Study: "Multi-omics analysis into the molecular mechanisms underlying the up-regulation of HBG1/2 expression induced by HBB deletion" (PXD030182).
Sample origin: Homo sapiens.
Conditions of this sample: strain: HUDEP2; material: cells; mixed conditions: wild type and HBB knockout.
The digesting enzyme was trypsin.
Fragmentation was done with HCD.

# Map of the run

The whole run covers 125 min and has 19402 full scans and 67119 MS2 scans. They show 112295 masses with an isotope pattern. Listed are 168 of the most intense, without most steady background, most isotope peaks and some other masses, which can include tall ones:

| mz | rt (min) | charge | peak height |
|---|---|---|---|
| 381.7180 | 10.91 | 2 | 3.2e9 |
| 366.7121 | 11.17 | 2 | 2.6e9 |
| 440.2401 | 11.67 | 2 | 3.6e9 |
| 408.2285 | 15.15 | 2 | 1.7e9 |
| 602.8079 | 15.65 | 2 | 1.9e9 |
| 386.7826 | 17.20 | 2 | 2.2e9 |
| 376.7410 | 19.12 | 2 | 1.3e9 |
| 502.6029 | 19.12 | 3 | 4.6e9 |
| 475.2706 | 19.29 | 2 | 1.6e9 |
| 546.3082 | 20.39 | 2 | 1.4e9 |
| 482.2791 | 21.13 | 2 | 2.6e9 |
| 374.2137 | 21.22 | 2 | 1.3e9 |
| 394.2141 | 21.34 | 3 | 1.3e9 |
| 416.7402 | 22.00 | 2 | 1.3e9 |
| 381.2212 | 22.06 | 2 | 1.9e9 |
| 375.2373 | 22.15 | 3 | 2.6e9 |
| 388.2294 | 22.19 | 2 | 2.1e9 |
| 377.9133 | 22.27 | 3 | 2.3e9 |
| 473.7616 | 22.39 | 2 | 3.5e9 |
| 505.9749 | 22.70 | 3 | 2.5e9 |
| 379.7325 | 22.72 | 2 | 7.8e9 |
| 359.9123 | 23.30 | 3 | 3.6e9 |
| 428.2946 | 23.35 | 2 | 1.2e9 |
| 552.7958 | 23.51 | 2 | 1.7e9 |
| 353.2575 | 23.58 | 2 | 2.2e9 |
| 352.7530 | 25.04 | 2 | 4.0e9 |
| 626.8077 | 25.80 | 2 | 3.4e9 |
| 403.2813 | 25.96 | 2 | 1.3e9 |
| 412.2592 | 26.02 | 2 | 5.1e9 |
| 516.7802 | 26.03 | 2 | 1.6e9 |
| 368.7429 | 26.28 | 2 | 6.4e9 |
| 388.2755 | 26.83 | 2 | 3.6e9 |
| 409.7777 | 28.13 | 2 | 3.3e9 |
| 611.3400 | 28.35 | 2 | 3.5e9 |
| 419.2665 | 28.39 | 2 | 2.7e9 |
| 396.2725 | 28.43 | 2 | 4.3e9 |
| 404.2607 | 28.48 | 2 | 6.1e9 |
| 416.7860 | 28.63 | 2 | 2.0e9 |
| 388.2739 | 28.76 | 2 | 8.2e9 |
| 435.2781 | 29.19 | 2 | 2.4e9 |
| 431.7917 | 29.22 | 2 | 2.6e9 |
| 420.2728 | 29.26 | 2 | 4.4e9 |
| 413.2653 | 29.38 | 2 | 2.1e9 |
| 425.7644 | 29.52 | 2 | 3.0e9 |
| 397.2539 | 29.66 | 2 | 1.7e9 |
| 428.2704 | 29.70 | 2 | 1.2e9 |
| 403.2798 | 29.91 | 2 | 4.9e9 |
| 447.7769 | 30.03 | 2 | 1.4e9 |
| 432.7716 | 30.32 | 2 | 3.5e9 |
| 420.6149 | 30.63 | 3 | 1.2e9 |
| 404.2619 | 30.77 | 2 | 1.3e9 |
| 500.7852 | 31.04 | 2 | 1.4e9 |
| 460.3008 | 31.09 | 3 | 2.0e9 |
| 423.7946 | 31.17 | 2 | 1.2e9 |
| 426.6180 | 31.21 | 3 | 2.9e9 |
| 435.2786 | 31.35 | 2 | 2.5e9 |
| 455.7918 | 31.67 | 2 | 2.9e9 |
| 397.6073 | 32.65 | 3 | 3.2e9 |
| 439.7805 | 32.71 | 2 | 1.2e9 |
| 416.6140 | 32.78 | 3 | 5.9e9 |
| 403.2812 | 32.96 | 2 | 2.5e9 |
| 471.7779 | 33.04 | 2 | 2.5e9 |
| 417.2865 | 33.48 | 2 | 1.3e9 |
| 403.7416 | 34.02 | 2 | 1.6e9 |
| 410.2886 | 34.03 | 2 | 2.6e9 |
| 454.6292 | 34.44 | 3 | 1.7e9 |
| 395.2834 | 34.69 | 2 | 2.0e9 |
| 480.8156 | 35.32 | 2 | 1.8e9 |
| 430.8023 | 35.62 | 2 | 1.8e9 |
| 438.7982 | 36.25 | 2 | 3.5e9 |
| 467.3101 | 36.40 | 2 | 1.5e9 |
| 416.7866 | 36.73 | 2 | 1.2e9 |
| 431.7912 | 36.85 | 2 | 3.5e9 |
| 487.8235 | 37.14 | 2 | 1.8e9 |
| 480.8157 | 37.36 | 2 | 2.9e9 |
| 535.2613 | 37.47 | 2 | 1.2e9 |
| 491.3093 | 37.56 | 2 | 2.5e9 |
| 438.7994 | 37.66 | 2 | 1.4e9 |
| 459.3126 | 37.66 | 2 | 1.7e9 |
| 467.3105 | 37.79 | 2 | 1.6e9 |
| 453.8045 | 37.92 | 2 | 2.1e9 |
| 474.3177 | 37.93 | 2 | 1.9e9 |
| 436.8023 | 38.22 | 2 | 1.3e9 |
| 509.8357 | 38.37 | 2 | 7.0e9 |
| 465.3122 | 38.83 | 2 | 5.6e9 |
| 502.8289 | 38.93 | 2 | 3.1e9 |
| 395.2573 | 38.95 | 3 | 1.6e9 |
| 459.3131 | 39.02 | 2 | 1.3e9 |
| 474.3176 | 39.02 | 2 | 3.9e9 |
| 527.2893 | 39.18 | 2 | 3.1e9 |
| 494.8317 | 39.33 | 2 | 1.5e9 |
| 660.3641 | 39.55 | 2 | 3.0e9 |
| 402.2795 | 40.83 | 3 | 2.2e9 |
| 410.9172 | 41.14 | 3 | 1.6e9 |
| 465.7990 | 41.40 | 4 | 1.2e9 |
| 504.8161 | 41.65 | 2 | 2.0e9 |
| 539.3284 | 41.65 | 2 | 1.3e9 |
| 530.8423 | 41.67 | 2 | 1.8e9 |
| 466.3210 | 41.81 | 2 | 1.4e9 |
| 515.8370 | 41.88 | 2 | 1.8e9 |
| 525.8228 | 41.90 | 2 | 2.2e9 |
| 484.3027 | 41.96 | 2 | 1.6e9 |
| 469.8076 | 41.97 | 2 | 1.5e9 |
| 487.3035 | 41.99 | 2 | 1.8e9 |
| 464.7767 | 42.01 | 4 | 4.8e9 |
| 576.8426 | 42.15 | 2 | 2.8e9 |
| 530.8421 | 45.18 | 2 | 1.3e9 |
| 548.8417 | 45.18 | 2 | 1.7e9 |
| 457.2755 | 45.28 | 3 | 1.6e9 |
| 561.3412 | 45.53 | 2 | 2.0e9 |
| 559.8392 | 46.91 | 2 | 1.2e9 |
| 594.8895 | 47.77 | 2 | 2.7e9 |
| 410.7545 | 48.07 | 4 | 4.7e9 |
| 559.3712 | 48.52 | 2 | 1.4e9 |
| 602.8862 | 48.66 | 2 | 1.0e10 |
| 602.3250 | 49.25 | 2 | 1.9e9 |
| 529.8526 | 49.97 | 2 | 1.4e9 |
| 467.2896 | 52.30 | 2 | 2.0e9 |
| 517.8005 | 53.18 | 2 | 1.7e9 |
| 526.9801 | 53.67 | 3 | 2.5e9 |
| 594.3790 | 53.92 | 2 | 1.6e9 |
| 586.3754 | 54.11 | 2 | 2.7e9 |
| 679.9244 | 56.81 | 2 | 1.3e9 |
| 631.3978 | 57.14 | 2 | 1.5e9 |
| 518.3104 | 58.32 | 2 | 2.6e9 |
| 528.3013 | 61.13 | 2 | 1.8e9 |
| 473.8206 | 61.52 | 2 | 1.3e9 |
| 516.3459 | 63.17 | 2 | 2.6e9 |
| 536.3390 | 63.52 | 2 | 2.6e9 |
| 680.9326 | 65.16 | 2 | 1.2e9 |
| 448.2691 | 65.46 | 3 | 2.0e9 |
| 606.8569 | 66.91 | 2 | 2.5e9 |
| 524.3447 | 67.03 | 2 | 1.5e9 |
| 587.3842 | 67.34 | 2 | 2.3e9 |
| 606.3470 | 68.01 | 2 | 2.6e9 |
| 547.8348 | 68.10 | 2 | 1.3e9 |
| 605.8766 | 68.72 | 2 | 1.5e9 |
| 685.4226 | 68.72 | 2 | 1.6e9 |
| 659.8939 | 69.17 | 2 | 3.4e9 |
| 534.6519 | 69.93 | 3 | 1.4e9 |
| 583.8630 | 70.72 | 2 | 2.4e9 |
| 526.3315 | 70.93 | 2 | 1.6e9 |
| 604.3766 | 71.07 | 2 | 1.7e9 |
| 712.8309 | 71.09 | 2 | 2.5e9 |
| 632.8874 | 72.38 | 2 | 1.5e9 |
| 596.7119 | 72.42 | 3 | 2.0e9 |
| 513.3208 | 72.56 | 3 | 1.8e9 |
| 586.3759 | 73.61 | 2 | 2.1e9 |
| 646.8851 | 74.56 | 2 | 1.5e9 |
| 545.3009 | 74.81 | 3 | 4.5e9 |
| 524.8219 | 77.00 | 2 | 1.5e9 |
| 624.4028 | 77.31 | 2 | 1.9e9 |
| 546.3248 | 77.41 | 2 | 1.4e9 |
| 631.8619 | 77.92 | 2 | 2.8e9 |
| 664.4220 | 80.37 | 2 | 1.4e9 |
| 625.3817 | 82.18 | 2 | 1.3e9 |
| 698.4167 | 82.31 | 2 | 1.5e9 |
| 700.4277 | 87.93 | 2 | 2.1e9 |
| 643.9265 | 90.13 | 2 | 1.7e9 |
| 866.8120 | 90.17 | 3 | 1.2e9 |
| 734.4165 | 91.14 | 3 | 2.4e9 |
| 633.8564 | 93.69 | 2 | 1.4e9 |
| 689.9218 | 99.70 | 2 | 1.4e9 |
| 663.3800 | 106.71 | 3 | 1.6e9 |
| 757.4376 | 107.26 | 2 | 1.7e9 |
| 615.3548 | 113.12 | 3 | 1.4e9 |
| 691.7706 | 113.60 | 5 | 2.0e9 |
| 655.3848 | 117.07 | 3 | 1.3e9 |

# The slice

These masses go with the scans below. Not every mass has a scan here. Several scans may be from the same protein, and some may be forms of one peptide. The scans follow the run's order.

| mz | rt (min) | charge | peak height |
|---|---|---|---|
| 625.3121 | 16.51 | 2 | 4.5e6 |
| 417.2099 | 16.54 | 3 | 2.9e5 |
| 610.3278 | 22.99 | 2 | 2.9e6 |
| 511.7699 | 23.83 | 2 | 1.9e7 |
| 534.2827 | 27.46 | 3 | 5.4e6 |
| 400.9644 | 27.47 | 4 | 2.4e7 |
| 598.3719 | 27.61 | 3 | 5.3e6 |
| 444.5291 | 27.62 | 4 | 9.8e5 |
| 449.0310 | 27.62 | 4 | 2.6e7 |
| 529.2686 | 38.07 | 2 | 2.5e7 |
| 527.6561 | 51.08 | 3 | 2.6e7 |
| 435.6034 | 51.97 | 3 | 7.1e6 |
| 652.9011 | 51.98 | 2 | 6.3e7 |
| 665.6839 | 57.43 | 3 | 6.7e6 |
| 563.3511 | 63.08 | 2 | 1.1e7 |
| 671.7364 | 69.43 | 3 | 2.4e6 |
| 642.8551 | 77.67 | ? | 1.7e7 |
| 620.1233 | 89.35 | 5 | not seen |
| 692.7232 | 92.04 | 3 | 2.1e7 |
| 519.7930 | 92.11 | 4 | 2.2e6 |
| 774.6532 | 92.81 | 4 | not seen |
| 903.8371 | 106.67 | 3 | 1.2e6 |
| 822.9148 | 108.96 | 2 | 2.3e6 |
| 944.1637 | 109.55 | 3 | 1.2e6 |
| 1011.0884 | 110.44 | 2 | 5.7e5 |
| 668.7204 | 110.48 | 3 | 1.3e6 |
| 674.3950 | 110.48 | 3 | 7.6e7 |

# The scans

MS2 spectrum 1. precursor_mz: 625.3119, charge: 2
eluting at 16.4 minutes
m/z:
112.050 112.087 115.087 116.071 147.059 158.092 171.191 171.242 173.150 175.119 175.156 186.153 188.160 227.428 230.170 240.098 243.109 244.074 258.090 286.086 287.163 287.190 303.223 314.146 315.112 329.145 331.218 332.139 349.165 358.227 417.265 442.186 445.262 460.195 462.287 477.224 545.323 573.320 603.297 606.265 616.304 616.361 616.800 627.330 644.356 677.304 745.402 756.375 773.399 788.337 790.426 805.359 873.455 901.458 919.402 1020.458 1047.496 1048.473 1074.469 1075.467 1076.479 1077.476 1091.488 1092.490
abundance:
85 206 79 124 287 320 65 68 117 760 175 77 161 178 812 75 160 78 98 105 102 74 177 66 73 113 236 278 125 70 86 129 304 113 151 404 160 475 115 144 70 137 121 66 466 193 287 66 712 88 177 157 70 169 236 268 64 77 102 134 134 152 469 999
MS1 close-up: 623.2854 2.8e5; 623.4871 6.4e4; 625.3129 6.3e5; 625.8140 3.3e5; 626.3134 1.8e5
Peptide candidates:
1. [+229.1629]-TNQAEQC[+71.0371]R (0.90)
Identified fragments: 112.09: immonium R-NH3 | 158.09: y(1)-NH3 | 175.12: y(1) | 230.17: cleaved tag | 243.11: int. NQ | 303.22: a(1) | 314.15: int. NQA | 329.15: int. QAE | 331.22: b(1) | 332.14: y(2)-NH3 | 349.17: y(2) | 417.27: a(2) | 445.26: b(2) | 460.20: y(3)-NH3 | 477.22: y(3) | 545.32: a(3) | 573.32: b(3) | 606.27: y(4) | 616.30: parent-H2O 2+ | 616.36: a(4) | 616.80: parent-NH3 2+ | 627.33: b(4)-NH3 | 644.36: b(4) | 677.30: y(5) | 745.40: a(5) | 756.38: b(5)-NH3 | 773.40: b(5) | 788.34: y(6)-NH3 | 805.36: y(6) | 901.46: b(6) | 919.40: y(7)

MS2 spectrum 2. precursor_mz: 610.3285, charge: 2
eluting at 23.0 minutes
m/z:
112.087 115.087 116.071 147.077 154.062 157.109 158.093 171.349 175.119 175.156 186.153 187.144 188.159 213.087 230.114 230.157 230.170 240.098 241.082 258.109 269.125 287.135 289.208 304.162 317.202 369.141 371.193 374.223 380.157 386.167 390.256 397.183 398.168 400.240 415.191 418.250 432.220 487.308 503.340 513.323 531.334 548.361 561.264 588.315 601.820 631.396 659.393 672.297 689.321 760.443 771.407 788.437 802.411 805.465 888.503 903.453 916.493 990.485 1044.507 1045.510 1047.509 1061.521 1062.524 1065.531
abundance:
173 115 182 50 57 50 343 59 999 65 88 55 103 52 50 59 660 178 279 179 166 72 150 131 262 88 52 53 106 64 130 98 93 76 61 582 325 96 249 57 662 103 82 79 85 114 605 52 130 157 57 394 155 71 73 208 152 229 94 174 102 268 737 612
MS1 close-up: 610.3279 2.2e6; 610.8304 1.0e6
Peptide candidates:
1. [TMT6plex]-STIQEQER (0.99)
Identified fragments: 112.09: immonium R-NH3 | 157.11: y(1)-H2O | 158.09: y(1)-NH3 | 175.12: y(1) | 230.11: int. QE-CO | 230.17: cleaved tag | 240.10: int. QE-H2O | 258.11: int. QE | 287.14: y(2)-NH3 | 289.21: a(1) | 304.16: y(2) | 317.20: b(1) | 371.19: int. IQE | 386.17: int. QEQ | 390.26: a(2) | 400.24: b(2)-H2O | 415.19: y(3)-NH3 | 418.25: b(2) | 432.22: y(3) | 503.34: a(3) | 513.32: b(3)-H2O | 531.33: b(3) | 561.26: y(4) | 601.82: parent-NH3 2+ | 631.40: a(4) | 659.39: b(4) | 672.30: y(5)-NH3 | 689.32: y(5) | 760.44: a(5) | 771.41: b(5)-NH3 | 788.44: b(5) | 802.41: y(6) | 888.50: a(6) | 903.45: y(7) | 916.49: b(6)

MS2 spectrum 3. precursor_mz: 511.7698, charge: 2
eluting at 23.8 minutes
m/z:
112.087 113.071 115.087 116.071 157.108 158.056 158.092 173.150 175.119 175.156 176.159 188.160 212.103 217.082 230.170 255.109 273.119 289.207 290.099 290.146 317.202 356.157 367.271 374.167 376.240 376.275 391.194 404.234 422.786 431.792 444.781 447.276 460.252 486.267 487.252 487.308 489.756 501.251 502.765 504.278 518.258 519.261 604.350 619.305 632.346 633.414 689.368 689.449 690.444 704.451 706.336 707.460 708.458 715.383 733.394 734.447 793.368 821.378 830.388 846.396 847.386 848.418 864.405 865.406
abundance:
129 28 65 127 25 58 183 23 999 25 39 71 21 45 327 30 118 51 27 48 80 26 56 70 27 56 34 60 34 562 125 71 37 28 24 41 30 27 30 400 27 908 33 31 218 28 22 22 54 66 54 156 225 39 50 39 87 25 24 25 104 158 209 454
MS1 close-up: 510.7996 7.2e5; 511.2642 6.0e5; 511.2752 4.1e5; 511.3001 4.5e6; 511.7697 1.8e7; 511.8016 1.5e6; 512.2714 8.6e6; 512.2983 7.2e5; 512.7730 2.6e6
Peptide candidates:
1. [TMT6plex]-SSDLTDR (0.99)
Identified fragments: 112.09: immonium R-NH3 | 157.11: y(1)-H2O | 158.09: y(1)-NH3 | 175.12: y(1) | 217.08: int. TD | 230.17: cleaved tag | 273.12: y(2)-NH3 | 289.21: a(1) | 290.15: y(2) | 317.20: b(1) | 374.17: y(3)-NH3 | 376.24: a(2) | 391.19: y(3) | 404.23: b(2) | 486.27: y(4)-H2O | 487.25: y(4)-NH3 | 501.25: b(3)-H2O | 502.77: parent-H2O 2+ | 504.28: y(4) | 519.26: b(3) | 604.35: a(4) | 619.31: y(5) | 632.35: b(4) | 706.34: y(6) | 715.38: b(5)-H2O | 733.39: b(5) | 848.42: b(6)

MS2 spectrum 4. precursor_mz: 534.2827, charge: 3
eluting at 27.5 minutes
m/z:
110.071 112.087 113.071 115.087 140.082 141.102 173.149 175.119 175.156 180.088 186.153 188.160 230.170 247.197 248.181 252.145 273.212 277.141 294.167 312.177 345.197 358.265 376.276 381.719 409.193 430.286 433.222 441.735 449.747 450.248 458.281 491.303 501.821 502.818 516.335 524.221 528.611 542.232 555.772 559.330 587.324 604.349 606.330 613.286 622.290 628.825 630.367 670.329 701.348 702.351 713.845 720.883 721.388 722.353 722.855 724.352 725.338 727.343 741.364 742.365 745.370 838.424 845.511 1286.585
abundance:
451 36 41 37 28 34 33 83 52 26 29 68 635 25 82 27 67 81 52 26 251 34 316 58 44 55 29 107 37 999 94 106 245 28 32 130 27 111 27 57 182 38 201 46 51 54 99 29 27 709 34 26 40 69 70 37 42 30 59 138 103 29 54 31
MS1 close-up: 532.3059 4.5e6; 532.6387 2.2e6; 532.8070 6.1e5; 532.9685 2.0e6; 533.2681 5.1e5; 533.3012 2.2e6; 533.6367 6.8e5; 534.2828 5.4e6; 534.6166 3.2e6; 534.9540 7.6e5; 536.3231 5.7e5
Peptide candidates:
1. [TMT6plex]-DLEDHRDDK[TMT6plex] (0.99)
Identified fragments: 110.07: immonium H | 112.09: immonium R-NH3 | 230.17: cleaved tag | 294.17: int. HR | 345.20: b(1) | 358.27: y(1)-H2O | 376.28: y(1) | 381.72: y(4) 2+ | 409.19: int. DHR | 430.29: a(2) | 441.74: y(5)-NH3 2+ | 450.25: y(5) 2+ | 458.28: b(2) | 491.30: y(2) | 524.22: int. DHRD | 528.61: parent-NH3 3+ | 555.77: b(7) 2+ | 559.33: a(3) | 587.32: b(3) | 606.33: y(3) | 613.29: b(8) 2+ | 628.83: y(8) 2+ | 702.35: b(4)

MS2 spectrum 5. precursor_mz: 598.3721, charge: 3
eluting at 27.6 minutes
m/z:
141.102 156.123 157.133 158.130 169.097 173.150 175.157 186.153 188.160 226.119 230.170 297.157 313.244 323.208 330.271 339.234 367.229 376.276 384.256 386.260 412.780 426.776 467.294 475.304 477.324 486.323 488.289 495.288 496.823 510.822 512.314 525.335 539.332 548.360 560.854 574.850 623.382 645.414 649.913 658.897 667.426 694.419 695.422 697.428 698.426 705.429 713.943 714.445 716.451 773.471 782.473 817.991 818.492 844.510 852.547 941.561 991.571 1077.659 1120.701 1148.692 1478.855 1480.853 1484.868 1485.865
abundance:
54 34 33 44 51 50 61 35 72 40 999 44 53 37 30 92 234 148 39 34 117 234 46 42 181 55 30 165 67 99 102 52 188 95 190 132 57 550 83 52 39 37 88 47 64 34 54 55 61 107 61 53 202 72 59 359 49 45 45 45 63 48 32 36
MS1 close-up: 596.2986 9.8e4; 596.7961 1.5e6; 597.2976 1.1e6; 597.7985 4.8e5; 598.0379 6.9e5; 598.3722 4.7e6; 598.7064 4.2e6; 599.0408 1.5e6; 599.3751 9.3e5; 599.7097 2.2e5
Peptide candidates:
1. [TMT6plex]-HQK[TMT6plex]PAGAPATK[TMT6plex] (0.99)
Identified fragments: 141.10: int. PA-CO | 169.10: int. PA | 226.12: int. PAG | 230.17: cleaved tag | 297.16: int. PAGA | 323.21: y(4) 2+ | 339.23: a(1) | 367.23: b(1) | 376.28: y(1) | 426.78: b(3) 2+ | 467.29: a(2) | 475.30: b(4) 2+ | 477.32: y(2) | 486.32: int. QK[TMT6plex] | 495.29: b(2) | 510.82: b(5) 2+ | 539.33: b(6) 2+ | 548.36: y(3) | 574.85: b(7) 2+ | 623.38: b(8) 2+ | 645.41: y(4) | 649.91: y(9) 2+ | 658.90: b(9) 2+ | 705.43: y(10)-NH3 2+ | 713.94: y(10) 2+ | 714.45: y(10) 2+ 13C | 716.45: y(5) | 773.47: y(6) | 844.51: y(7) | 852.55: b(3) | 941.56: y(8) | 1077.66: b(6) | 1120.70: a(7) | 1148.69: b(7)

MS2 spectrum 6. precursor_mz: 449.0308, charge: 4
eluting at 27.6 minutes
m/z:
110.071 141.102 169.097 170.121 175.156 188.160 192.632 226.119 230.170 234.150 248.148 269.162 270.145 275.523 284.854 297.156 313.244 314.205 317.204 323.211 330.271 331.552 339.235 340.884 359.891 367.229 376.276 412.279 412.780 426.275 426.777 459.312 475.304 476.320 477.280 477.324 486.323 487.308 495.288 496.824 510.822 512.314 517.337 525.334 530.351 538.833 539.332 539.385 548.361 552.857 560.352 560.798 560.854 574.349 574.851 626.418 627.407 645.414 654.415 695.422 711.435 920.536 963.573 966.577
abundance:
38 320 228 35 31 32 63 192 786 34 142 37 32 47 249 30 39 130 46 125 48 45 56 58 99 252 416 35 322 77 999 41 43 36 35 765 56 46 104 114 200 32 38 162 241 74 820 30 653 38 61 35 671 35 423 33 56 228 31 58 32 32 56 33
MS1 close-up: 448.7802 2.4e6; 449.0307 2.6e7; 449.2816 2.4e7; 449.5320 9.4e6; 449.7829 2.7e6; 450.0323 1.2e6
The same neutral mass as scan 5, at another charge and at about the same time. Recurring here: that scan's b(5) 2+, b(6) 2+, b(7) 2+, y(1), y(2), y(3), y(4) and y(4) 2+.
Peptide candidates:
1. [TMT6plex]-HQK[TMT6plex]PAGAPATK[TMT6plex] (0.99)
Identified fragments: 110.07: immonium H | 141.10: int. PA-CO | 169.10: int. PA | 226.12: int. PAG | 230.17: cleaved tag | 248.15: b(2) 2+ | 270.15: int. PAT | 284.85: b(3) 3+ | 297.16: int. PAGA | 314.21: y(4)-H2O 2+ | 317.20: b(4) 3+ | 323.21: y(4) 2+ | 339.24: a(1) | 340.88: b(5) 3+ | 359.89: b(6) 3+ | 367.23: b(1) | 376.28: y(1) | 426.78: b(3) 2+ | 459.31: y(2)-H2O | 475.30: b(4) 2+ | 477.28: b(2)-H2O | 477.32: y(2) | 486.32: int. QK[TMT6plex] | 495.29: b(2) | 510.82: b(5) 2+ | 530.35: y(3)-H2O | 539.33: b(6) 2+ | 548.36: y(3) | 574.85: b(7) 2+ | 627.41: y(4)-H2O | 645.41: y(4) | 654.42: int. QK[TMT6plex]PA

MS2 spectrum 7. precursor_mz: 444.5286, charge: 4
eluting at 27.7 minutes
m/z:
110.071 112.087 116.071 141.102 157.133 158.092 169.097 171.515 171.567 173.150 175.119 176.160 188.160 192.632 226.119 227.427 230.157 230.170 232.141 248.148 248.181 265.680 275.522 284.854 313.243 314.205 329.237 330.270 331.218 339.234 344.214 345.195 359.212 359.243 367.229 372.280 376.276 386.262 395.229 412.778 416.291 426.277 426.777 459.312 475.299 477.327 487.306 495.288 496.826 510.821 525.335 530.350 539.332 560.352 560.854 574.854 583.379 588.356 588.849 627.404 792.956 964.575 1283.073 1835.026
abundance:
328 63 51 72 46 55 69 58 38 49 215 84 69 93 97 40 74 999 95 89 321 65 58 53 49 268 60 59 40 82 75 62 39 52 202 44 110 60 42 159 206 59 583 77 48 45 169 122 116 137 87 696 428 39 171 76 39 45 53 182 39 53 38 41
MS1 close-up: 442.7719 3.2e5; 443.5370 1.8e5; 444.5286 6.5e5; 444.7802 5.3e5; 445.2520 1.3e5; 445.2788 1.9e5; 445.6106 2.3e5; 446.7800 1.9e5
Compared with scan 6, the neutral mass is about 18.01 Da lighter. The peaks in common include that scan's b(2) 2+, b(3) 2+, b(3) 3+, b(4) 2+, b(5) 2+, b(6) 2+, b(7) 2+ and y(1). Moved by the same mass, divided by the ion's charge: that scan's y(2) to 459.31, y(3) to 530.35, y(4) to 627.40, y(4) 2+ to 314.21.
Peptide candidates:
1. [TMT6plex]-HQK[TMT6plex]PAGAPAT[Dehydrated]K[TMT6plex] (0.85)
Identified fragments: 110.07: immonium H | 141.10: int. PA-CO | 169.10: int. PA | 226.12: int. PAG | 230.16: y(2) 2+ | 230.17: cleaved tag | 248.15: b(2) 2+ | 265.68: y(3) 2+ | 284.85: b(3) 3+ | 314.21: y(4) 2+ | 339.23: a(1) | 367.23: b(1) | 376.28: y(1) | 426.78: b(3) 2+ | 459.31: y(2) | 475.30: b(4) 2+ | 495.29: b(2) | 510.82: b(5) 2+ | 530.35: y(3) | 539.33: b(6) 2+ | 574.85: b(7) 2+ | 583.38: int. QK[TMT6plex]P | 627.40: y(4)

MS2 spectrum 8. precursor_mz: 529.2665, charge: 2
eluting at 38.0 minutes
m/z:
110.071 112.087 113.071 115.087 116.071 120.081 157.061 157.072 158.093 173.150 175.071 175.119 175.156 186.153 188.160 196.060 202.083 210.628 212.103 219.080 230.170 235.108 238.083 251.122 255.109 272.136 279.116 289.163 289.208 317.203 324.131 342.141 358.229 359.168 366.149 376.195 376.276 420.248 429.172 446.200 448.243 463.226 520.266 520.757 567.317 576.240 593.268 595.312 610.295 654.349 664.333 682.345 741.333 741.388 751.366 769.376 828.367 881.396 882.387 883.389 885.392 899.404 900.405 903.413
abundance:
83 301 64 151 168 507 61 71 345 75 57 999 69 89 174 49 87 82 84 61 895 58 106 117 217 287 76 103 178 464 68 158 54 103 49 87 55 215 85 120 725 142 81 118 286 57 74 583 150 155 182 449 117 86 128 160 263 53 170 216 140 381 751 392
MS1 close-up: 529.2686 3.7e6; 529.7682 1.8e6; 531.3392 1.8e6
Peptide candidates:
1. [TMT6plex]-SMFSSNR (0.90)
Identified fragments: 112.09: immonium R-NH3 | 120.08: immonium F | 157.06: int. SS-H2O | 158.09: y(1)-NH3 | 175.07: int. SS | 175.12: y(1) | 202.08: int. SN | 230.17: cleaved tag | 235.11: int. FS | 251.12: int. MF-CO | 272.14: y(2)-NH3 | 279.12: int. MF | 289.16: y(2) | 289.21: a(1) | 317.20: b(1) | 359.17: y(3)-NH3 | 366.15: int. MFS | 376.20: y(3) | 420.25: a(2) | 446.20: y(4)-NH3 | 448.24: b(2) | 463.23: y(4) | 520.27: parent-H2O 2+ | 520.76: parent-NH3 2+ | 567.32: a(3) | 593.27: y(5)-NH3 | 595.31: b(3) | 610.30: y(5) | 654.35: a(4) | 664.33: b(4)-H2O | 682.35: b(4) | 741.33: y(6) | 751.37: b(5)-H2O | 769.38: b(5)

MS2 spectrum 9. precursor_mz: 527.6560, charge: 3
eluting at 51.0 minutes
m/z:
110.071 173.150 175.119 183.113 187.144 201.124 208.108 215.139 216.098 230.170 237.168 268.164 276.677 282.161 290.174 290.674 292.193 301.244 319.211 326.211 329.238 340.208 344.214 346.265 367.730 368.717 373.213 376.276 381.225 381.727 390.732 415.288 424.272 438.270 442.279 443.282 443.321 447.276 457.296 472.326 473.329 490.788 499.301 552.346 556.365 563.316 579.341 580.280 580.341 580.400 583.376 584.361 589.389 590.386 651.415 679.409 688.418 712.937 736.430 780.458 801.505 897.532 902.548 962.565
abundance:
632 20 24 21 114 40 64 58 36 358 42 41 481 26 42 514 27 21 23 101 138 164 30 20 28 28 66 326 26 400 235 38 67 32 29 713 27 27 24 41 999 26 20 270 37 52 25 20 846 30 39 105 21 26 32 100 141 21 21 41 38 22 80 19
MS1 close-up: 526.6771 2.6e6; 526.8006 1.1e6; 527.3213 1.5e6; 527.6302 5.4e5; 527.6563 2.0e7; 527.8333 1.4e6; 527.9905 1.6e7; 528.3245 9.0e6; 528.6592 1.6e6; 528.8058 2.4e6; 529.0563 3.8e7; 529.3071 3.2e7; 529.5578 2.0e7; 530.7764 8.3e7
Peptide candidates:
1. [TMT6plex]-VNHVTLSQPK[TMT6plex] (0.99)
Identified fragments: 110.07: immonium H | 183.11: int. VT-H2O | 187.14: int. TL-CO | 201.12: int. VT | 215.14: int. TL | 216.10: int. SQ | 230.17: cleaved tag | 237.17: y(2) 2+ | 282.16: b(3)-NH3 2+ | 290.67: b(3) 2+ | 301.24: a(1) | 329.24: b(1) | 340.21: b(4) 2+ | 376.28: y(1) | 381.73: b(5)-H2O 2+ | 390.73: b(5) 2+ | 415.29: a(2) | 438.27: b(6)-H2O 2+ | 443.28: b(2) | 447.28: b(6) 2+ | 473.33: y(2) | 490.79: b(7) 2+ | 552.35: a(3) | 563.32: b(3)-NH3 | 580.34: b(3) | 583.38: y(3)-H2O | 584.36: y(3)-NH3 | 651.42: a(4) | 679.41: b(4) | 688.42: y(4) | 780.46: b(5) | 801.51: y(5) | 902.55: y(6) | 962.57: b(7)-H2O

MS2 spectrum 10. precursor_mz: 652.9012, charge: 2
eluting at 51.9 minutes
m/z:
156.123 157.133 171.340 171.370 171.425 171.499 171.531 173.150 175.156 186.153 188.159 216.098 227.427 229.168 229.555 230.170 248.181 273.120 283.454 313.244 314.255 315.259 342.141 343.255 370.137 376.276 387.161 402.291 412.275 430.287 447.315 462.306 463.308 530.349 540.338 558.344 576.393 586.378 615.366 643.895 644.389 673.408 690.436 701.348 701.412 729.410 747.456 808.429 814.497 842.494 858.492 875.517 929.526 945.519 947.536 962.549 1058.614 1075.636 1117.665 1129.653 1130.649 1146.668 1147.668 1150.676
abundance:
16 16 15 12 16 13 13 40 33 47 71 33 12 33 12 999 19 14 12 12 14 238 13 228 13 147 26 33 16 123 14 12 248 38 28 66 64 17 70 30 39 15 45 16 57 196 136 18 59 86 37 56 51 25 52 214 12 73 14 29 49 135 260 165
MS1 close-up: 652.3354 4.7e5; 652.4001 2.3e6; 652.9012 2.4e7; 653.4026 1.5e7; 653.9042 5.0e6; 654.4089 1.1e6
Peptide candidates:
1. [TMT6plex]-ISQGNISK[TMT6plex] (0.99)
Identified fragments: 216.10: int. SQ | 230.17: cleaved tag | 273.12: int. SQG | 315.26: a(1) | 343.26: b(1) | 376.28: y(1) | 387.16: int. SQGN | 402.29: a(2) | 412.28: b(2)-H2O | 430.29: b(2) | 463.31: y(2) | 530.35: a(3) | 540.34: b(3)-H2O | 558.34: b(3) | 576.39: y(3) | 615.37: b(4) | 643.90: parent-H2O 2+ | 644.39: parent-NH3 2+ | 673.41: y(4)-NH3 | 690.44: y(4) | 701.41: a(5) | 729.41: b(5) | 747.46: y(5) | 814.50: a(6) | 842.49: b(6) | 858.49: y(6)-NH3 | 875.52: y(6) | 929.53: b(7) | 945.52: y(7)-NH3 | 962.55: y(7)

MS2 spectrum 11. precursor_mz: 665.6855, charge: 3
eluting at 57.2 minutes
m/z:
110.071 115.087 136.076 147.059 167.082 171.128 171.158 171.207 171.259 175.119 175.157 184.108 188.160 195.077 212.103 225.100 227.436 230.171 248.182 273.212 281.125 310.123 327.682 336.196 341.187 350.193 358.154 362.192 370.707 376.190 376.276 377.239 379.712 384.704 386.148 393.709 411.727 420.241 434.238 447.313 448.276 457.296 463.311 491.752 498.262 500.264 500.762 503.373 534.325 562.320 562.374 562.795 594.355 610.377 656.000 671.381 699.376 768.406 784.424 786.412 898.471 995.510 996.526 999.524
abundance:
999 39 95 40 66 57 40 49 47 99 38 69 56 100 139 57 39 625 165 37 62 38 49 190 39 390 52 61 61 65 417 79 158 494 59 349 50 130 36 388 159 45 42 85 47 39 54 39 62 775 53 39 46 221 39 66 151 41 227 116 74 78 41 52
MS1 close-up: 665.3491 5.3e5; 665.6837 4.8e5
Peptide candidates:
1. [+229.1629]-FANHSVNPNC[+71.0371]YAK[+229.1629] as its M+1 isotope (0.90)
Identified fragments: 110.07: immonium H | 136.08: immonium Y | 184.11: int. NP-CO | 212.10: int. NP | 225.10: int. HS | 230.17: cleaved tag | 341.19: b(4)-H2O 2+ | 350.19: b(4) 2+ | 376.28: y(1) | 377.24: b(1) | 384.70: b(5)-H2O 2+ | 386.15: int. PNC[+71.0371] | 393.71: b(5) 2+ | 434.24: b(6)-H2O 2+ | 447.31: y(2) | 448.28: b(2) | 491.75: b(7)-NH3 2+ | 498.26: y(6) 2+ | 500.26: b(7) 2+ | 500.76: b(7) 2+ 13C | 534.33: a(3) | 562.32: b(3) | 610.38: y(3) | 671.38: a(4) | 699.38: b(4) | 768.41: b(5)-H2O | 784.42: y(4) | 786.41: b(5) | 898.47: y(5) | 995.51: y(6) | 999.52: b(7)

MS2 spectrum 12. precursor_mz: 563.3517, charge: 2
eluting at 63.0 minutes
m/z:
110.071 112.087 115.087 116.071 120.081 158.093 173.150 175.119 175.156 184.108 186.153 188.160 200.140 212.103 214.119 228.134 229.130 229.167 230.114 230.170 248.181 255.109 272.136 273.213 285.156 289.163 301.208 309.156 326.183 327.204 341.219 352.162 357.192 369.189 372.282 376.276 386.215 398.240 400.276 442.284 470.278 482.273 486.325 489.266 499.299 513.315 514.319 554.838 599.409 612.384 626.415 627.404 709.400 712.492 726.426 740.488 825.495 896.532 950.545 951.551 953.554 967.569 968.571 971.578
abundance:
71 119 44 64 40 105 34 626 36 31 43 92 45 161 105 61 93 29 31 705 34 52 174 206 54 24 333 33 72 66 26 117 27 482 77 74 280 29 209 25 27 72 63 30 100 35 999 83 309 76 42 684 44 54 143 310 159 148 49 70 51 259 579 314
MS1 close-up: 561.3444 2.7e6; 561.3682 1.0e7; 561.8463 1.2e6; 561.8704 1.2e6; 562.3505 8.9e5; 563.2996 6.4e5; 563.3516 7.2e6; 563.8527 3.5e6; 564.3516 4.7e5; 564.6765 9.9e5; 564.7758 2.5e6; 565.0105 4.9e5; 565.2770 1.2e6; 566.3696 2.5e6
Peptide candidates:
1. [TMT6plex]-AVNILPNR (0.99)
Identified fragments: 112.09: immonium R-NH3 | 158.09: y(1)-NH3 | 175.12: y(1) | 184.11: int. PN-CO | 200.14: int. NI-CO | 212.10: int. PN | 214.12: int. VN | 228.13: int. NI | 230.17: cleaved tag | 272.14: y(2)-NH3 | 273.21: a(1) | 289.16: y(2) | 301.21: b(1) | 327.20: int. VNI | 341.22: int. NIL | 369.19: y(3)-NH3 | 372.28: a(2) | 386.22: y(3) | 400.28: b(2) | 482.27: y(4)-NH3 | 486.33: a(3) | 499.30: y(4) | 514.32: b(3) | 554.84: parent-NH3 2+ | 599.41: a(4) | 612.38: y(5) | 627.40: b(4) | 709.40: y(6)-NH3 | 712.49: a(5) | 726.43: y(6) | 740.49: b(5) | 825.50: y(7)

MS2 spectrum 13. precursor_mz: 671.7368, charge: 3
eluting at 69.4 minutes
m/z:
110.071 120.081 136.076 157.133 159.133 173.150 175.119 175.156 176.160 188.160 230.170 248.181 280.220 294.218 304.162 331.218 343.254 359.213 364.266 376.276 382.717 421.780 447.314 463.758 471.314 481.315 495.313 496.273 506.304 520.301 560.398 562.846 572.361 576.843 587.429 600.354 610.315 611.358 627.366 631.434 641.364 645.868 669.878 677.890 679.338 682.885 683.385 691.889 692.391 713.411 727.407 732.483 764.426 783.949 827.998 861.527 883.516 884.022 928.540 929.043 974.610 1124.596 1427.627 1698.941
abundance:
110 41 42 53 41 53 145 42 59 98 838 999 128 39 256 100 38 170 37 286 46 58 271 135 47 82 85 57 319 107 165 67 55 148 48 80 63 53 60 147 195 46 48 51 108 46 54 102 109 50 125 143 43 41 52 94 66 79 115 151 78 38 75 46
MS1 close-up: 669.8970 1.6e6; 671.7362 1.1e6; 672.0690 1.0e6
Peptide candidates: no peptide assigned

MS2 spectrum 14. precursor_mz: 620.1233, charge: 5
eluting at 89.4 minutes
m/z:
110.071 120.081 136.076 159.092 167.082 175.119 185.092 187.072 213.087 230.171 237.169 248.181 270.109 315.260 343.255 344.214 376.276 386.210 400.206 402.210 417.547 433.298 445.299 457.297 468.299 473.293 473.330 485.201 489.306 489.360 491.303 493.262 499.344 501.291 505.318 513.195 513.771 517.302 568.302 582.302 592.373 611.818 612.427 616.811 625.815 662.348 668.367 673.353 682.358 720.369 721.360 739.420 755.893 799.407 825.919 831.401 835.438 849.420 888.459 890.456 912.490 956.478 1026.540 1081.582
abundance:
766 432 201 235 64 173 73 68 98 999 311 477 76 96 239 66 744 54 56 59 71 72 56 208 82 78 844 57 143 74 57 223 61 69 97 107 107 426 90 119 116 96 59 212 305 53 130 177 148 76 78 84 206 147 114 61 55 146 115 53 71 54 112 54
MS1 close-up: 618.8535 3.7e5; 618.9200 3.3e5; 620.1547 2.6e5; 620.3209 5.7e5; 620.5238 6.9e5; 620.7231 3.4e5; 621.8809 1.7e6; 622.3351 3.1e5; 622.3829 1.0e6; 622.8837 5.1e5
Peptide candidates:
1. [TMT6plex]-FNGGGHINHSIFWTNLSPN[Deamidated]GGGEPK[TMT6plex] (0.85)
2. [TMT6plex]-FNGGGHINHSIFWTNLSPNGGGEPK[TMT6plex] as its M+1 isotope (0.05)
Identified fragments for the first candidate: 110.07: immonium H | 120.08: immonium F | 159.09: immonium W | 167.08: int. SP-H2O | 185.09: int. SP | 187.07: int. GE | 213.09: int. PN[Deamidated] | 230.17: cleaved tag | 237.17: y(2) 2+ | 270.11: int. PN[Deamidated]G | 376.28: y(1) | 400.21: b(6) 2+ | 417.55: b(10) 3+ | 473.33: y(2) | 493.26: y(8) 2+ | 513.20: int. PN[Deamidated]GGGE | 513.77: b(8) 2+ | 582.30: b(9) 2+ | 616.81: b(10)-H2O 2+ | 625.82: b(10) 2+ | 662.35: b(5) | 673.35: b(11)-H2O 2+ | 682.36: b(11) 2+ | 755.89: b(12) 2+ | 799.41: b(6) | 888.46: y(7) | 890.46: b(14)-H2O 2+ | 912.49: b(7) | 956.48: b(15) 2+ | 1026.54: b(8)

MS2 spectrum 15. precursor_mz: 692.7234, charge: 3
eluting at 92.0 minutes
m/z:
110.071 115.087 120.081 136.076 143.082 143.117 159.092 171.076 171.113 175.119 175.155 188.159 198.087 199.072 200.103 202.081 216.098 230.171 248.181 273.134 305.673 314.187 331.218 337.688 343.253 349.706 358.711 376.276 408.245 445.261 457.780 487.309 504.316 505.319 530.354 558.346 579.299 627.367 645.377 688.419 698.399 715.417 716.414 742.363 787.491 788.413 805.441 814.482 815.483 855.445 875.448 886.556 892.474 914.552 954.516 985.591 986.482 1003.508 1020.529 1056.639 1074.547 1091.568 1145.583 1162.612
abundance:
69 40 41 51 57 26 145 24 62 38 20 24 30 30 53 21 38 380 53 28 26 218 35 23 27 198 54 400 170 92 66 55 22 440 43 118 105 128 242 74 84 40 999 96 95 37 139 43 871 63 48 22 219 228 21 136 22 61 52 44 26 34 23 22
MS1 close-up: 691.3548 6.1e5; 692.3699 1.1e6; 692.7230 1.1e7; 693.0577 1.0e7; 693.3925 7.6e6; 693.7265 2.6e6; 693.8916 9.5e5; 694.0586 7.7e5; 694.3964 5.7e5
Peptide candidates:
1. [TMT6plex]-TNLSAVVAAQSNWEK[TMT6plex] (0.99)
Identified fragments: 115.09: int. AA-CO | 143.08: int. AA | 143.12: int. AV-CO | 159.09: immonium W | 171.11: int. AV | 198.09: int. QS-H2O | 200.10: int. AQ | 202.08: int. SN | 216.10: int. QS | 230.17: cleaved tag | 331.22: b(1) | 337.69: y(3)-NH3 2+ | 376.28: y(1) | 445.26: b(2) | 487.31: y(2)-H2O | 505.32: y(2) | 530.35: a(3) | 558.35: b(3) | 627.37: b(4)-H2O | 645.38: b(4) | 688.42: a(5) | 698.40: b(5)-H2O | 716.41: b(5) | 787.49: a(6) | 788.41: y(4)-NH3 | 805.44: y(4) | 815.48: b(6) | 875.45: y(5)-NH3 | 886.56: a(7) | 892.47: y(5) | 914.55: b(7) | 985.59: b(8) | 1003.51: y(6)-NH3 | 1020.53: y(6) | 1074.55: y(7)-NH3 | 1091.57: y(7) | 1145.58: y(8)-NH3 | 1162.61: y(8)

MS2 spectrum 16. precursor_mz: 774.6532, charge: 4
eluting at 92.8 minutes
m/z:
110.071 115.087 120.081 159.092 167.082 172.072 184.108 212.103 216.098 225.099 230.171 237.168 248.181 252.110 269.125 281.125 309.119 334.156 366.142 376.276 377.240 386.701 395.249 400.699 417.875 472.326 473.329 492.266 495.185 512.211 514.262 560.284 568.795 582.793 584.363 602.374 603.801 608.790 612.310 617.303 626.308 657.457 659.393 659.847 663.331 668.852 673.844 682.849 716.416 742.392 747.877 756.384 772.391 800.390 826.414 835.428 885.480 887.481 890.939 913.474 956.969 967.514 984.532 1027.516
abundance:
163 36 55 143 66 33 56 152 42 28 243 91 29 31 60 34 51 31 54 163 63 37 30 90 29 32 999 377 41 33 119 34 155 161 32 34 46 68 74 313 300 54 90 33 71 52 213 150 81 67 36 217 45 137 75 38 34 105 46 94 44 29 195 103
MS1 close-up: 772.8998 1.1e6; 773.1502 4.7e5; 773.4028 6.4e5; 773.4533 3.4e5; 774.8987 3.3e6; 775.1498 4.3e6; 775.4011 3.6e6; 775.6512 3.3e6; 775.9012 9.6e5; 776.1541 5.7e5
Against scan 14, the neutral mass is about 1.00 Da lighter. The peaks in common include that scan's y(1), y(2) and y(2) 2+. Shifted by that mass: scan 14's y(7) to 887.48.
Peptide candidates:
1. [TMT6plex]-FNGGGHINHSIFWTNLSPNGGGEPK[TMT6plex] (0.90)
Identified fragments: 110.07: immonium H | 120.08: immonium F | 159.09: immonium W | 172.07: int. NG | 184.11: int. PN-CO | 212.10: int. PN | 216.10: int. TN | 225.10: int. HS | 230.17: cleaved tag | 237.17: y(2) 2+ | 252.11: int. NH | 269.13: int. PNG | 334.16: int. FW | 376.28: y(1) | 377.24: b(1) | 473.33: y(2) | 512.21: int. PNGGGE | 584.36: y(3)-H2O | 602.37: y(3) | 617.30: b(10)-NH3 2+ | 659.39: y(4) | 673.84: b(11)-NH3 2+ | 716.42: y(5) | 887.48: y(7) | 890.94: b(14)-NH3 2+ | 967.51: y(8)-NH3 | 984.53: y(8)

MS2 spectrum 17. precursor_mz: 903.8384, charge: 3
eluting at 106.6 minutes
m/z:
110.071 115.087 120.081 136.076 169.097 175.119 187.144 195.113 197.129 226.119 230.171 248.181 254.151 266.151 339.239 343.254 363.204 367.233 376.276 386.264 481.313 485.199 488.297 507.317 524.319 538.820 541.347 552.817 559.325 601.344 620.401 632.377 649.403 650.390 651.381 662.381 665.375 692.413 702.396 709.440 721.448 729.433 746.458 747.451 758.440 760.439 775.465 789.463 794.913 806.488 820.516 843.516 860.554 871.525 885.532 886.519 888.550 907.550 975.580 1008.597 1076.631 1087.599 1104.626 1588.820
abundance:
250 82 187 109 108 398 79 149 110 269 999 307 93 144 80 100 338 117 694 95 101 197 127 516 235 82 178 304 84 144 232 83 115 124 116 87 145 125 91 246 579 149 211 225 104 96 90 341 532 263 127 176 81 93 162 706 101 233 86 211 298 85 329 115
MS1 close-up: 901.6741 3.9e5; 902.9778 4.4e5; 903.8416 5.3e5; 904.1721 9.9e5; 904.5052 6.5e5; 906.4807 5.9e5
Peptide candidates:
1. [TMT6plex]-RFELLSEPQSGDLTSVTLMK[TMT6plex] (0.99)
Identified fragments: 120.08: immonium F | 230.17: cleaved tag | 376.28: y(1) | 485.20: int. PQSGD | 488.30: b(6) 2+ | 507.32: y(2) | 552.82: b(7) 2+ | 601.34: b(8) 2+ | 620.40: y(3) | 662.38: b(3) | 665.38: b(9) 2+ | 721.45: y(4) | 758.44: b(4)-NH3 | 775.47: b(4) | 794.91: b(12) 2+ | 820.52: y(5) | 860.55: a(5) | 871.53: b(5)-NH3 | 888.55: b(5) | 907.55: y(6) | 975.58: b(6) | 1008.60: y(7) | 1076.63: a(7) | 1087.60: b(7)-NH3 | 1104.63: b(7) | 1588.82: b(12)

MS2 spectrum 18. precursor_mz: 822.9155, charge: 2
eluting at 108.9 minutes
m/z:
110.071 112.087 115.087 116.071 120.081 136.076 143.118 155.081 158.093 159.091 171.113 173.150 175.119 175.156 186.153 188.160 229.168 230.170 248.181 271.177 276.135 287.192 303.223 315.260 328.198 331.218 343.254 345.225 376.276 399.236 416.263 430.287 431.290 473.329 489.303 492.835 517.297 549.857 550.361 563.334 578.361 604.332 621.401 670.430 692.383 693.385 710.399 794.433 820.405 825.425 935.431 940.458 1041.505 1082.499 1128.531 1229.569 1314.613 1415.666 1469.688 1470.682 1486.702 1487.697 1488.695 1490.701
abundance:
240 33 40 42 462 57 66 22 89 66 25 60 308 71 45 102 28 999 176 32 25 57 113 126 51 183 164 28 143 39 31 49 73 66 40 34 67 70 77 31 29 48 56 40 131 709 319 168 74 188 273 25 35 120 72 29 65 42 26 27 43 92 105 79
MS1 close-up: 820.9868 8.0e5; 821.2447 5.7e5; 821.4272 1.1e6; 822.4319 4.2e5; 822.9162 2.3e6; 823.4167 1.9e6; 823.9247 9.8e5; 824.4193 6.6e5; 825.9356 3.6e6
Peptide candidates:
1. [TMT6plex]-TWSTDDFFAGLR (0.99)
Identified fragments: 112.09: immonium R-NH3 | 120.08: immonium F | 143.12: int. GL-CO | 158.09: y(1)-NH3 | 159.09: immonium W | 171.11: int. GL | 175.12: y(1) | 230.17: cleaved tag | 271.18: y(2)-NH3 | 276.14: int. FAG | 303.22: a(1) | 328.20: y(3)-NH3 | 331.22: b(1) | 345.23: y(3) | 399.24: y(4)-NH3 | 416.26: y(4) | 489.30: a(2) | 517.30: b(2) | 563.33: y(5) | 604.33: b(3) | 710.40: y(6) | 820.41: b(5) | 825.43: y(7) | 935.43: b(6) | 940.46: y(8) | 1041.51: y(9) | 1082.50: b(7) | 1128.53: y(10) | 1229.57: b(8) | 1314.61: y(11)

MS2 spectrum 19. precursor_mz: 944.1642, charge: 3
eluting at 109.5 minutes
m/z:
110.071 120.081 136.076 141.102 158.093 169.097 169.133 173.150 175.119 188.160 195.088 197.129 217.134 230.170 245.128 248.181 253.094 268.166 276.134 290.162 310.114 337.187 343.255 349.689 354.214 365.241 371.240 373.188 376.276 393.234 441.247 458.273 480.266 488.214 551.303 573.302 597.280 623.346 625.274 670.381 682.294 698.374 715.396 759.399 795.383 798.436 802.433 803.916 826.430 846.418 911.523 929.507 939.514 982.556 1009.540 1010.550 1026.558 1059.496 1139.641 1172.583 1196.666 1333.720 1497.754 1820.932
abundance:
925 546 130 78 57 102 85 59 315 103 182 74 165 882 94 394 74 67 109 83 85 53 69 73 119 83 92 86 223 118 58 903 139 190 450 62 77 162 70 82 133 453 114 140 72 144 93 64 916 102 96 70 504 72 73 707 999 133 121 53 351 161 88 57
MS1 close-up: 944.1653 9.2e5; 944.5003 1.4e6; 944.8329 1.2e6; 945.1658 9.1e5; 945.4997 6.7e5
Peptide candidates:
1. [TMT6plex]-YSAFQLAPFQDHGLPAVSVDSPVR (0.99)
Identified fragments: 110.07: immonium H | 120.08: immonium F | 136.08: immonium Y | 141.10: int. AP-CO | 158.09: y(1)-NH3 | 169.10: int. AP | 169.13: int. PV-CO | 175.12: y(1) | 195.09: int. HG | 197.13: int. PV | 217.13: int. PF-CO | 230.17: cleaved tag | 245.13: int. PF | 253.09: int. DH | 268.17: int. GLP | 276.13: int. FQ | 310.11: int. DHG | 354.21: y(3)-NH3 | 365.24: a(1) | 371.24: y(3) | 373.19: int. PFQ | 393.23: b(1) | 441.25: y(4)-NH3 | 458.27: y(4) | 480.27: b(2) | 488.21: int. PFQD | 551.30: b(3) | 573.30: y(5) | 625.27: int. PFQDH | 670.38: a(4) | 682.29: int. PFQDHG | 698.37: b(4) | 759.40: y(7) | 798.44: a(5) | 826.43: b(5) | 846.42: b(13) 2+ | 911.52: a(6) | 929.51: y(9) | 939.51: b(6) | 982.56: a(7) | 1009.54: y(10)-NH3 | 1010.55: b(7) | 1026.56: y(10) | 1139.64: y(11) | 1196.67: y(12) | 1333.72: y(13) | 1497.75: b(11) | 1820.93: y(17)

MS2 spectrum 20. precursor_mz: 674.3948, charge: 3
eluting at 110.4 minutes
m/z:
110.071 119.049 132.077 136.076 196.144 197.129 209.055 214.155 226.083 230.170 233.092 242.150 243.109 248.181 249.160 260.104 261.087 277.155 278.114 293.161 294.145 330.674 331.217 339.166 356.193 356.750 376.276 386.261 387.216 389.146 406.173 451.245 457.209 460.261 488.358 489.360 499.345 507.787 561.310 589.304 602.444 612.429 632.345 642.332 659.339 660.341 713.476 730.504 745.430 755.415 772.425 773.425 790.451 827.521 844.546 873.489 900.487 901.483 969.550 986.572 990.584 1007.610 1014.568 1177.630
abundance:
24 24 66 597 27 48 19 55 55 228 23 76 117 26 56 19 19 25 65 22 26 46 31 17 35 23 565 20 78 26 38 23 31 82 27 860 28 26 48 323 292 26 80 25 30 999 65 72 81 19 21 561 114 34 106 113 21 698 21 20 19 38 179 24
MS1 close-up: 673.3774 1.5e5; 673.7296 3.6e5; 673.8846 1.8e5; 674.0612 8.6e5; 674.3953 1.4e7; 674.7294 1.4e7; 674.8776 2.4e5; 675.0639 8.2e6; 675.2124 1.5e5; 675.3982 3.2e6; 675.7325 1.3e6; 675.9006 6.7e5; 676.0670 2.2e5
Peptide candidates:
1. [TMT6plex]-TEEALQLYNQIIK[TMT6plex] (0.99)
Identified fragments: 136.08: immonium Y | 214.16: int. LQ-CO | 230.17: cleaved tag | 242.15: int. LQ | 243.11: int. NQ | 249.16: int. LY-CO | 277.16: int. LY | 278.11: int. YN | 331.22: b(1) | 356.19: int. NQI | 376.28: y(1) | 406.17: int. YNQ | 460.26: b(2) | 489.36: y(2) | 561.31: a(3) | 589.30: b(3) | 602.44: y(3) | 632.35: a(4) | 642.33: b(4)-H2O | 660.34: b(4) | 713.48: y(4)-NH3 | 730.50: y(4) | 745.43: a(5) | 755.42: b(5)-H2O | 773.43: b(5) | 827.52: y(5)-NH3 | 844.55: y(5) | 873.49: a(6) | 901.48: b(6) | 986.57: a(7) | 990.58: y(6)-NH3 | 1007.61: y(6) | 1014.57: b(7) | 1177.63: b(8)

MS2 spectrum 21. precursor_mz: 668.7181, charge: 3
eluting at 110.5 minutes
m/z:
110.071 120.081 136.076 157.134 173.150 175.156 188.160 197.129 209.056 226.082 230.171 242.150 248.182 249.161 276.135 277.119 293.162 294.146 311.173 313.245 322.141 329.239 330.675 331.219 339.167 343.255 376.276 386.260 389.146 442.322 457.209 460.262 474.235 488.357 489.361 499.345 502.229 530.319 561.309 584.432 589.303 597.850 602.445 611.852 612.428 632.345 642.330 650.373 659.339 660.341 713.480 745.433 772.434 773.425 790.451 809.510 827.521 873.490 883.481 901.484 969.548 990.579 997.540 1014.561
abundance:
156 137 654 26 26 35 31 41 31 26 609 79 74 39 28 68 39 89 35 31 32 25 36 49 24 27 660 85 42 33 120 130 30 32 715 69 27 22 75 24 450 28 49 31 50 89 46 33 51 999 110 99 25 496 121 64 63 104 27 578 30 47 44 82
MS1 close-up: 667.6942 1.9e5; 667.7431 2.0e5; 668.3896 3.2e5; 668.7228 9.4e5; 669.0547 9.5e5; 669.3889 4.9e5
Peptide candidates:
1. [TMT6plex]-TEEALQLYNQ[Ammonia-loss]IIK[TMT6plex] (0.35)
2. [TMT6plex]-TEEALQLYN[Ammonia-loss]QIIK[TMT6plex] (0.35)
Identified fragments for the first candidate: 136.08: immonium Y | 226.08: int. NQ[Ammonia-loss] | 230.17: cleaved tag | 242.15: int. LQ | 331.22: b(1) | 339.17: int. NQ[Ammonia-loss]I | 376.28: y(1) | 389.15: int. YNQ[Ammonia-loss] | 460.26: b(2) | 489.36: y(2) | 502.23: int. LYNQ[Ammonia-loss] | 561.31: a(3) | 584.43: y(3)-H2O | 589.30: b(3) | 602.45: y(3) | 632.35: a(4) | 642.33: b(4)-H2O | 660.34: b(4) | 713.48: y(4) | 745.43: a(5) | 773.43: b(5) | 827.52: y(5) | 873.49: a(6) | 883.48: b(6)-H2O | 901.48: b(6) | 990.58: y(6) | 997.54: b(7)-NH3 | 1014.56: b(7)

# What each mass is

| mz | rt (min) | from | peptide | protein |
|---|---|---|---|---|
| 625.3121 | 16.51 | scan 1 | [+229.1629]-TNQAEQC[+71.0371]R | SRP72 |
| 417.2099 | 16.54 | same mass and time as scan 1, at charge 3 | [+229.1629]-TNQAEQC[+71.0371]R | SRP72 |
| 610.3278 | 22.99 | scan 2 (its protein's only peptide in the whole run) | [TMT6plex]-STIQEQER | MAP4 (or a close relative) (rests on one peptide) |
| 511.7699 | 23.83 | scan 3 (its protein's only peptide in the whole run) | [TMT6plex]-SSDLTDR | AQP1 (rests on one peptide) |
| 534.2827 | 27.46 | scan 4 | [TMT6plex]-DLEDHRDDK[TMT6plex] | EZH2 |
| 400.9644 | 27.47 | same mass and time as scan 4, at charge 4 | [TMT6plex]-DLEDHRDDK[TMT6plex] | EZH2 |
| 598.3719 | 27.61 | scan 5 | [TMT6plex]-HQK[TMT6plex]PAGAPATK[TMT6plex] | SRP72 |
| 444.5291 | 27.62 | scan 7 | [TMT6plex]-HQK[TMT6plex]PAGAPAT[Dehydrated]K[TMT6plex] | SRP72 |
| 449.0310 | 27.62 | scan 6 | [TMT6plex]-HQK[TMT6plex]PAGAPATK[TMT6plex] | SRP72 |
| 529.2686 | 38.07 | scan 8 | [TMT6plex]-SMFSSNR | EZH2 |
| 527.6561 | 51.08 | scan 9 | [TMT6plex]-VNHVTLSQPK[TMT6plex] | B2M |
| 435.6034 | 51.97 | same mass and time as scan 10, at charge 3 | [TMT6plex]-ISQGNISK[TMT6plex] | SRP72 |
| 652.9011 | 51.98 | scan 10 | [TMT6plex]-ISQGNISK[TMT6plex] | SRP72 |
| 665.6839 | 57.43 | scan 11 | [+229.1629]-FANHSVNPNC[+71.0371]YAK[+229.1629] as its M+1 isotope | EZH2 (or a close relative) |
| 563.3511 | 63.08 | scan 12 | [TMT6plex]-AVNILPNR | WDR55 |
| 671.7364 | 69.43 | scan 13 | unknown | - |
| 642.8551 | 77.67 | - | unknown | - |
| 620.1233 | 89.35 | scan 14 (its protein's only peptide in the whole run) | [TMT6plex]-FNGGGHINHSIFWTNLSPN[Deamidated]GGGEPK[TMT6plex] | SOD2 (rests on one peptide) |
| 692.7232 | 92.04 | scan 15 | [TMT6plex]-TNLSAVVAAQSNWEK[TMT6plex] | SRP72 |
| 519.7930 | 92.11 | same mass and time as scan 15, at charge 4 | [TMT6plex]-TNLSAVVAAQSNWEK[TMT6plex] | SRP72 |
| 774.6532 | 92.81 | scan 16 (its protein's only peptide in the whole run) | [TMT6plex]-FNGGGHINHSIFWTNLSPNGGGEPK[TMT6plex] | SOD2 (rests on one peptide) |
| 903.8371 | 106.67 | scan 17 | [TMT6plex]-RFELLSEPQSGDLTSVTLMK[TMT6plex] | WDR55 |
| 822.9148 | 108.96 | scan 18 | [TMT6plex]-TWSTDDFFAGLR | WDR55 |
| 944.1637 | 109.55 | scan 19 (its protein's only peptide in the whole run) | [TMT6plex]-YSAFQLAPFQDHGLPAVSVDSPVR | USP6NL (rests on one peptide) |
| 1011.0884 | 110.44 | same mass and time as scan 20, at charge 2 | [TMT6plex]-TEEALQLYNQIIK[TMT6plex] | SRP72 |
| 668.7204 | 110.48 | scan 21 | [TMT6plex]-TEEALQLYNQ[Ammonia-loss]IIK[TMT6plex] (only a guess) | SRP72, if the peptide is right |
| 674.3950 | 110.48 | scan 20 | [TMT6plex]-TEEALQLYNQIIK[TMT6plex] | SRP72 |

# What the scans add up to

- Scans 1, 5, 6, 7, 10, 15 and 20: 5 peptides of Signal recognition particle subunit SRP72 (SRP72, O76094). These scans cover residues 149-163, 242-254, 317-324, 384-391 and 646-656 of its 671 residues. Scan 21 may belong here too.
- Scans 4, 8 and 11: 3 peptides of Histone-lysine N-methyltransferase EZH2 (EZH2, Q15910). These scans cover residues 40-46, 202-210 and 686-698 of its 746 residues. 1 of the peptides could also come from a close relative.
- Scans 12, 17 and 18: 3 peptides of WD repeat-containing protein 55 (WDR55, Q9H6Y2). These scans cover residues 201-220, 278-285 and 352-363 of its 383 residues.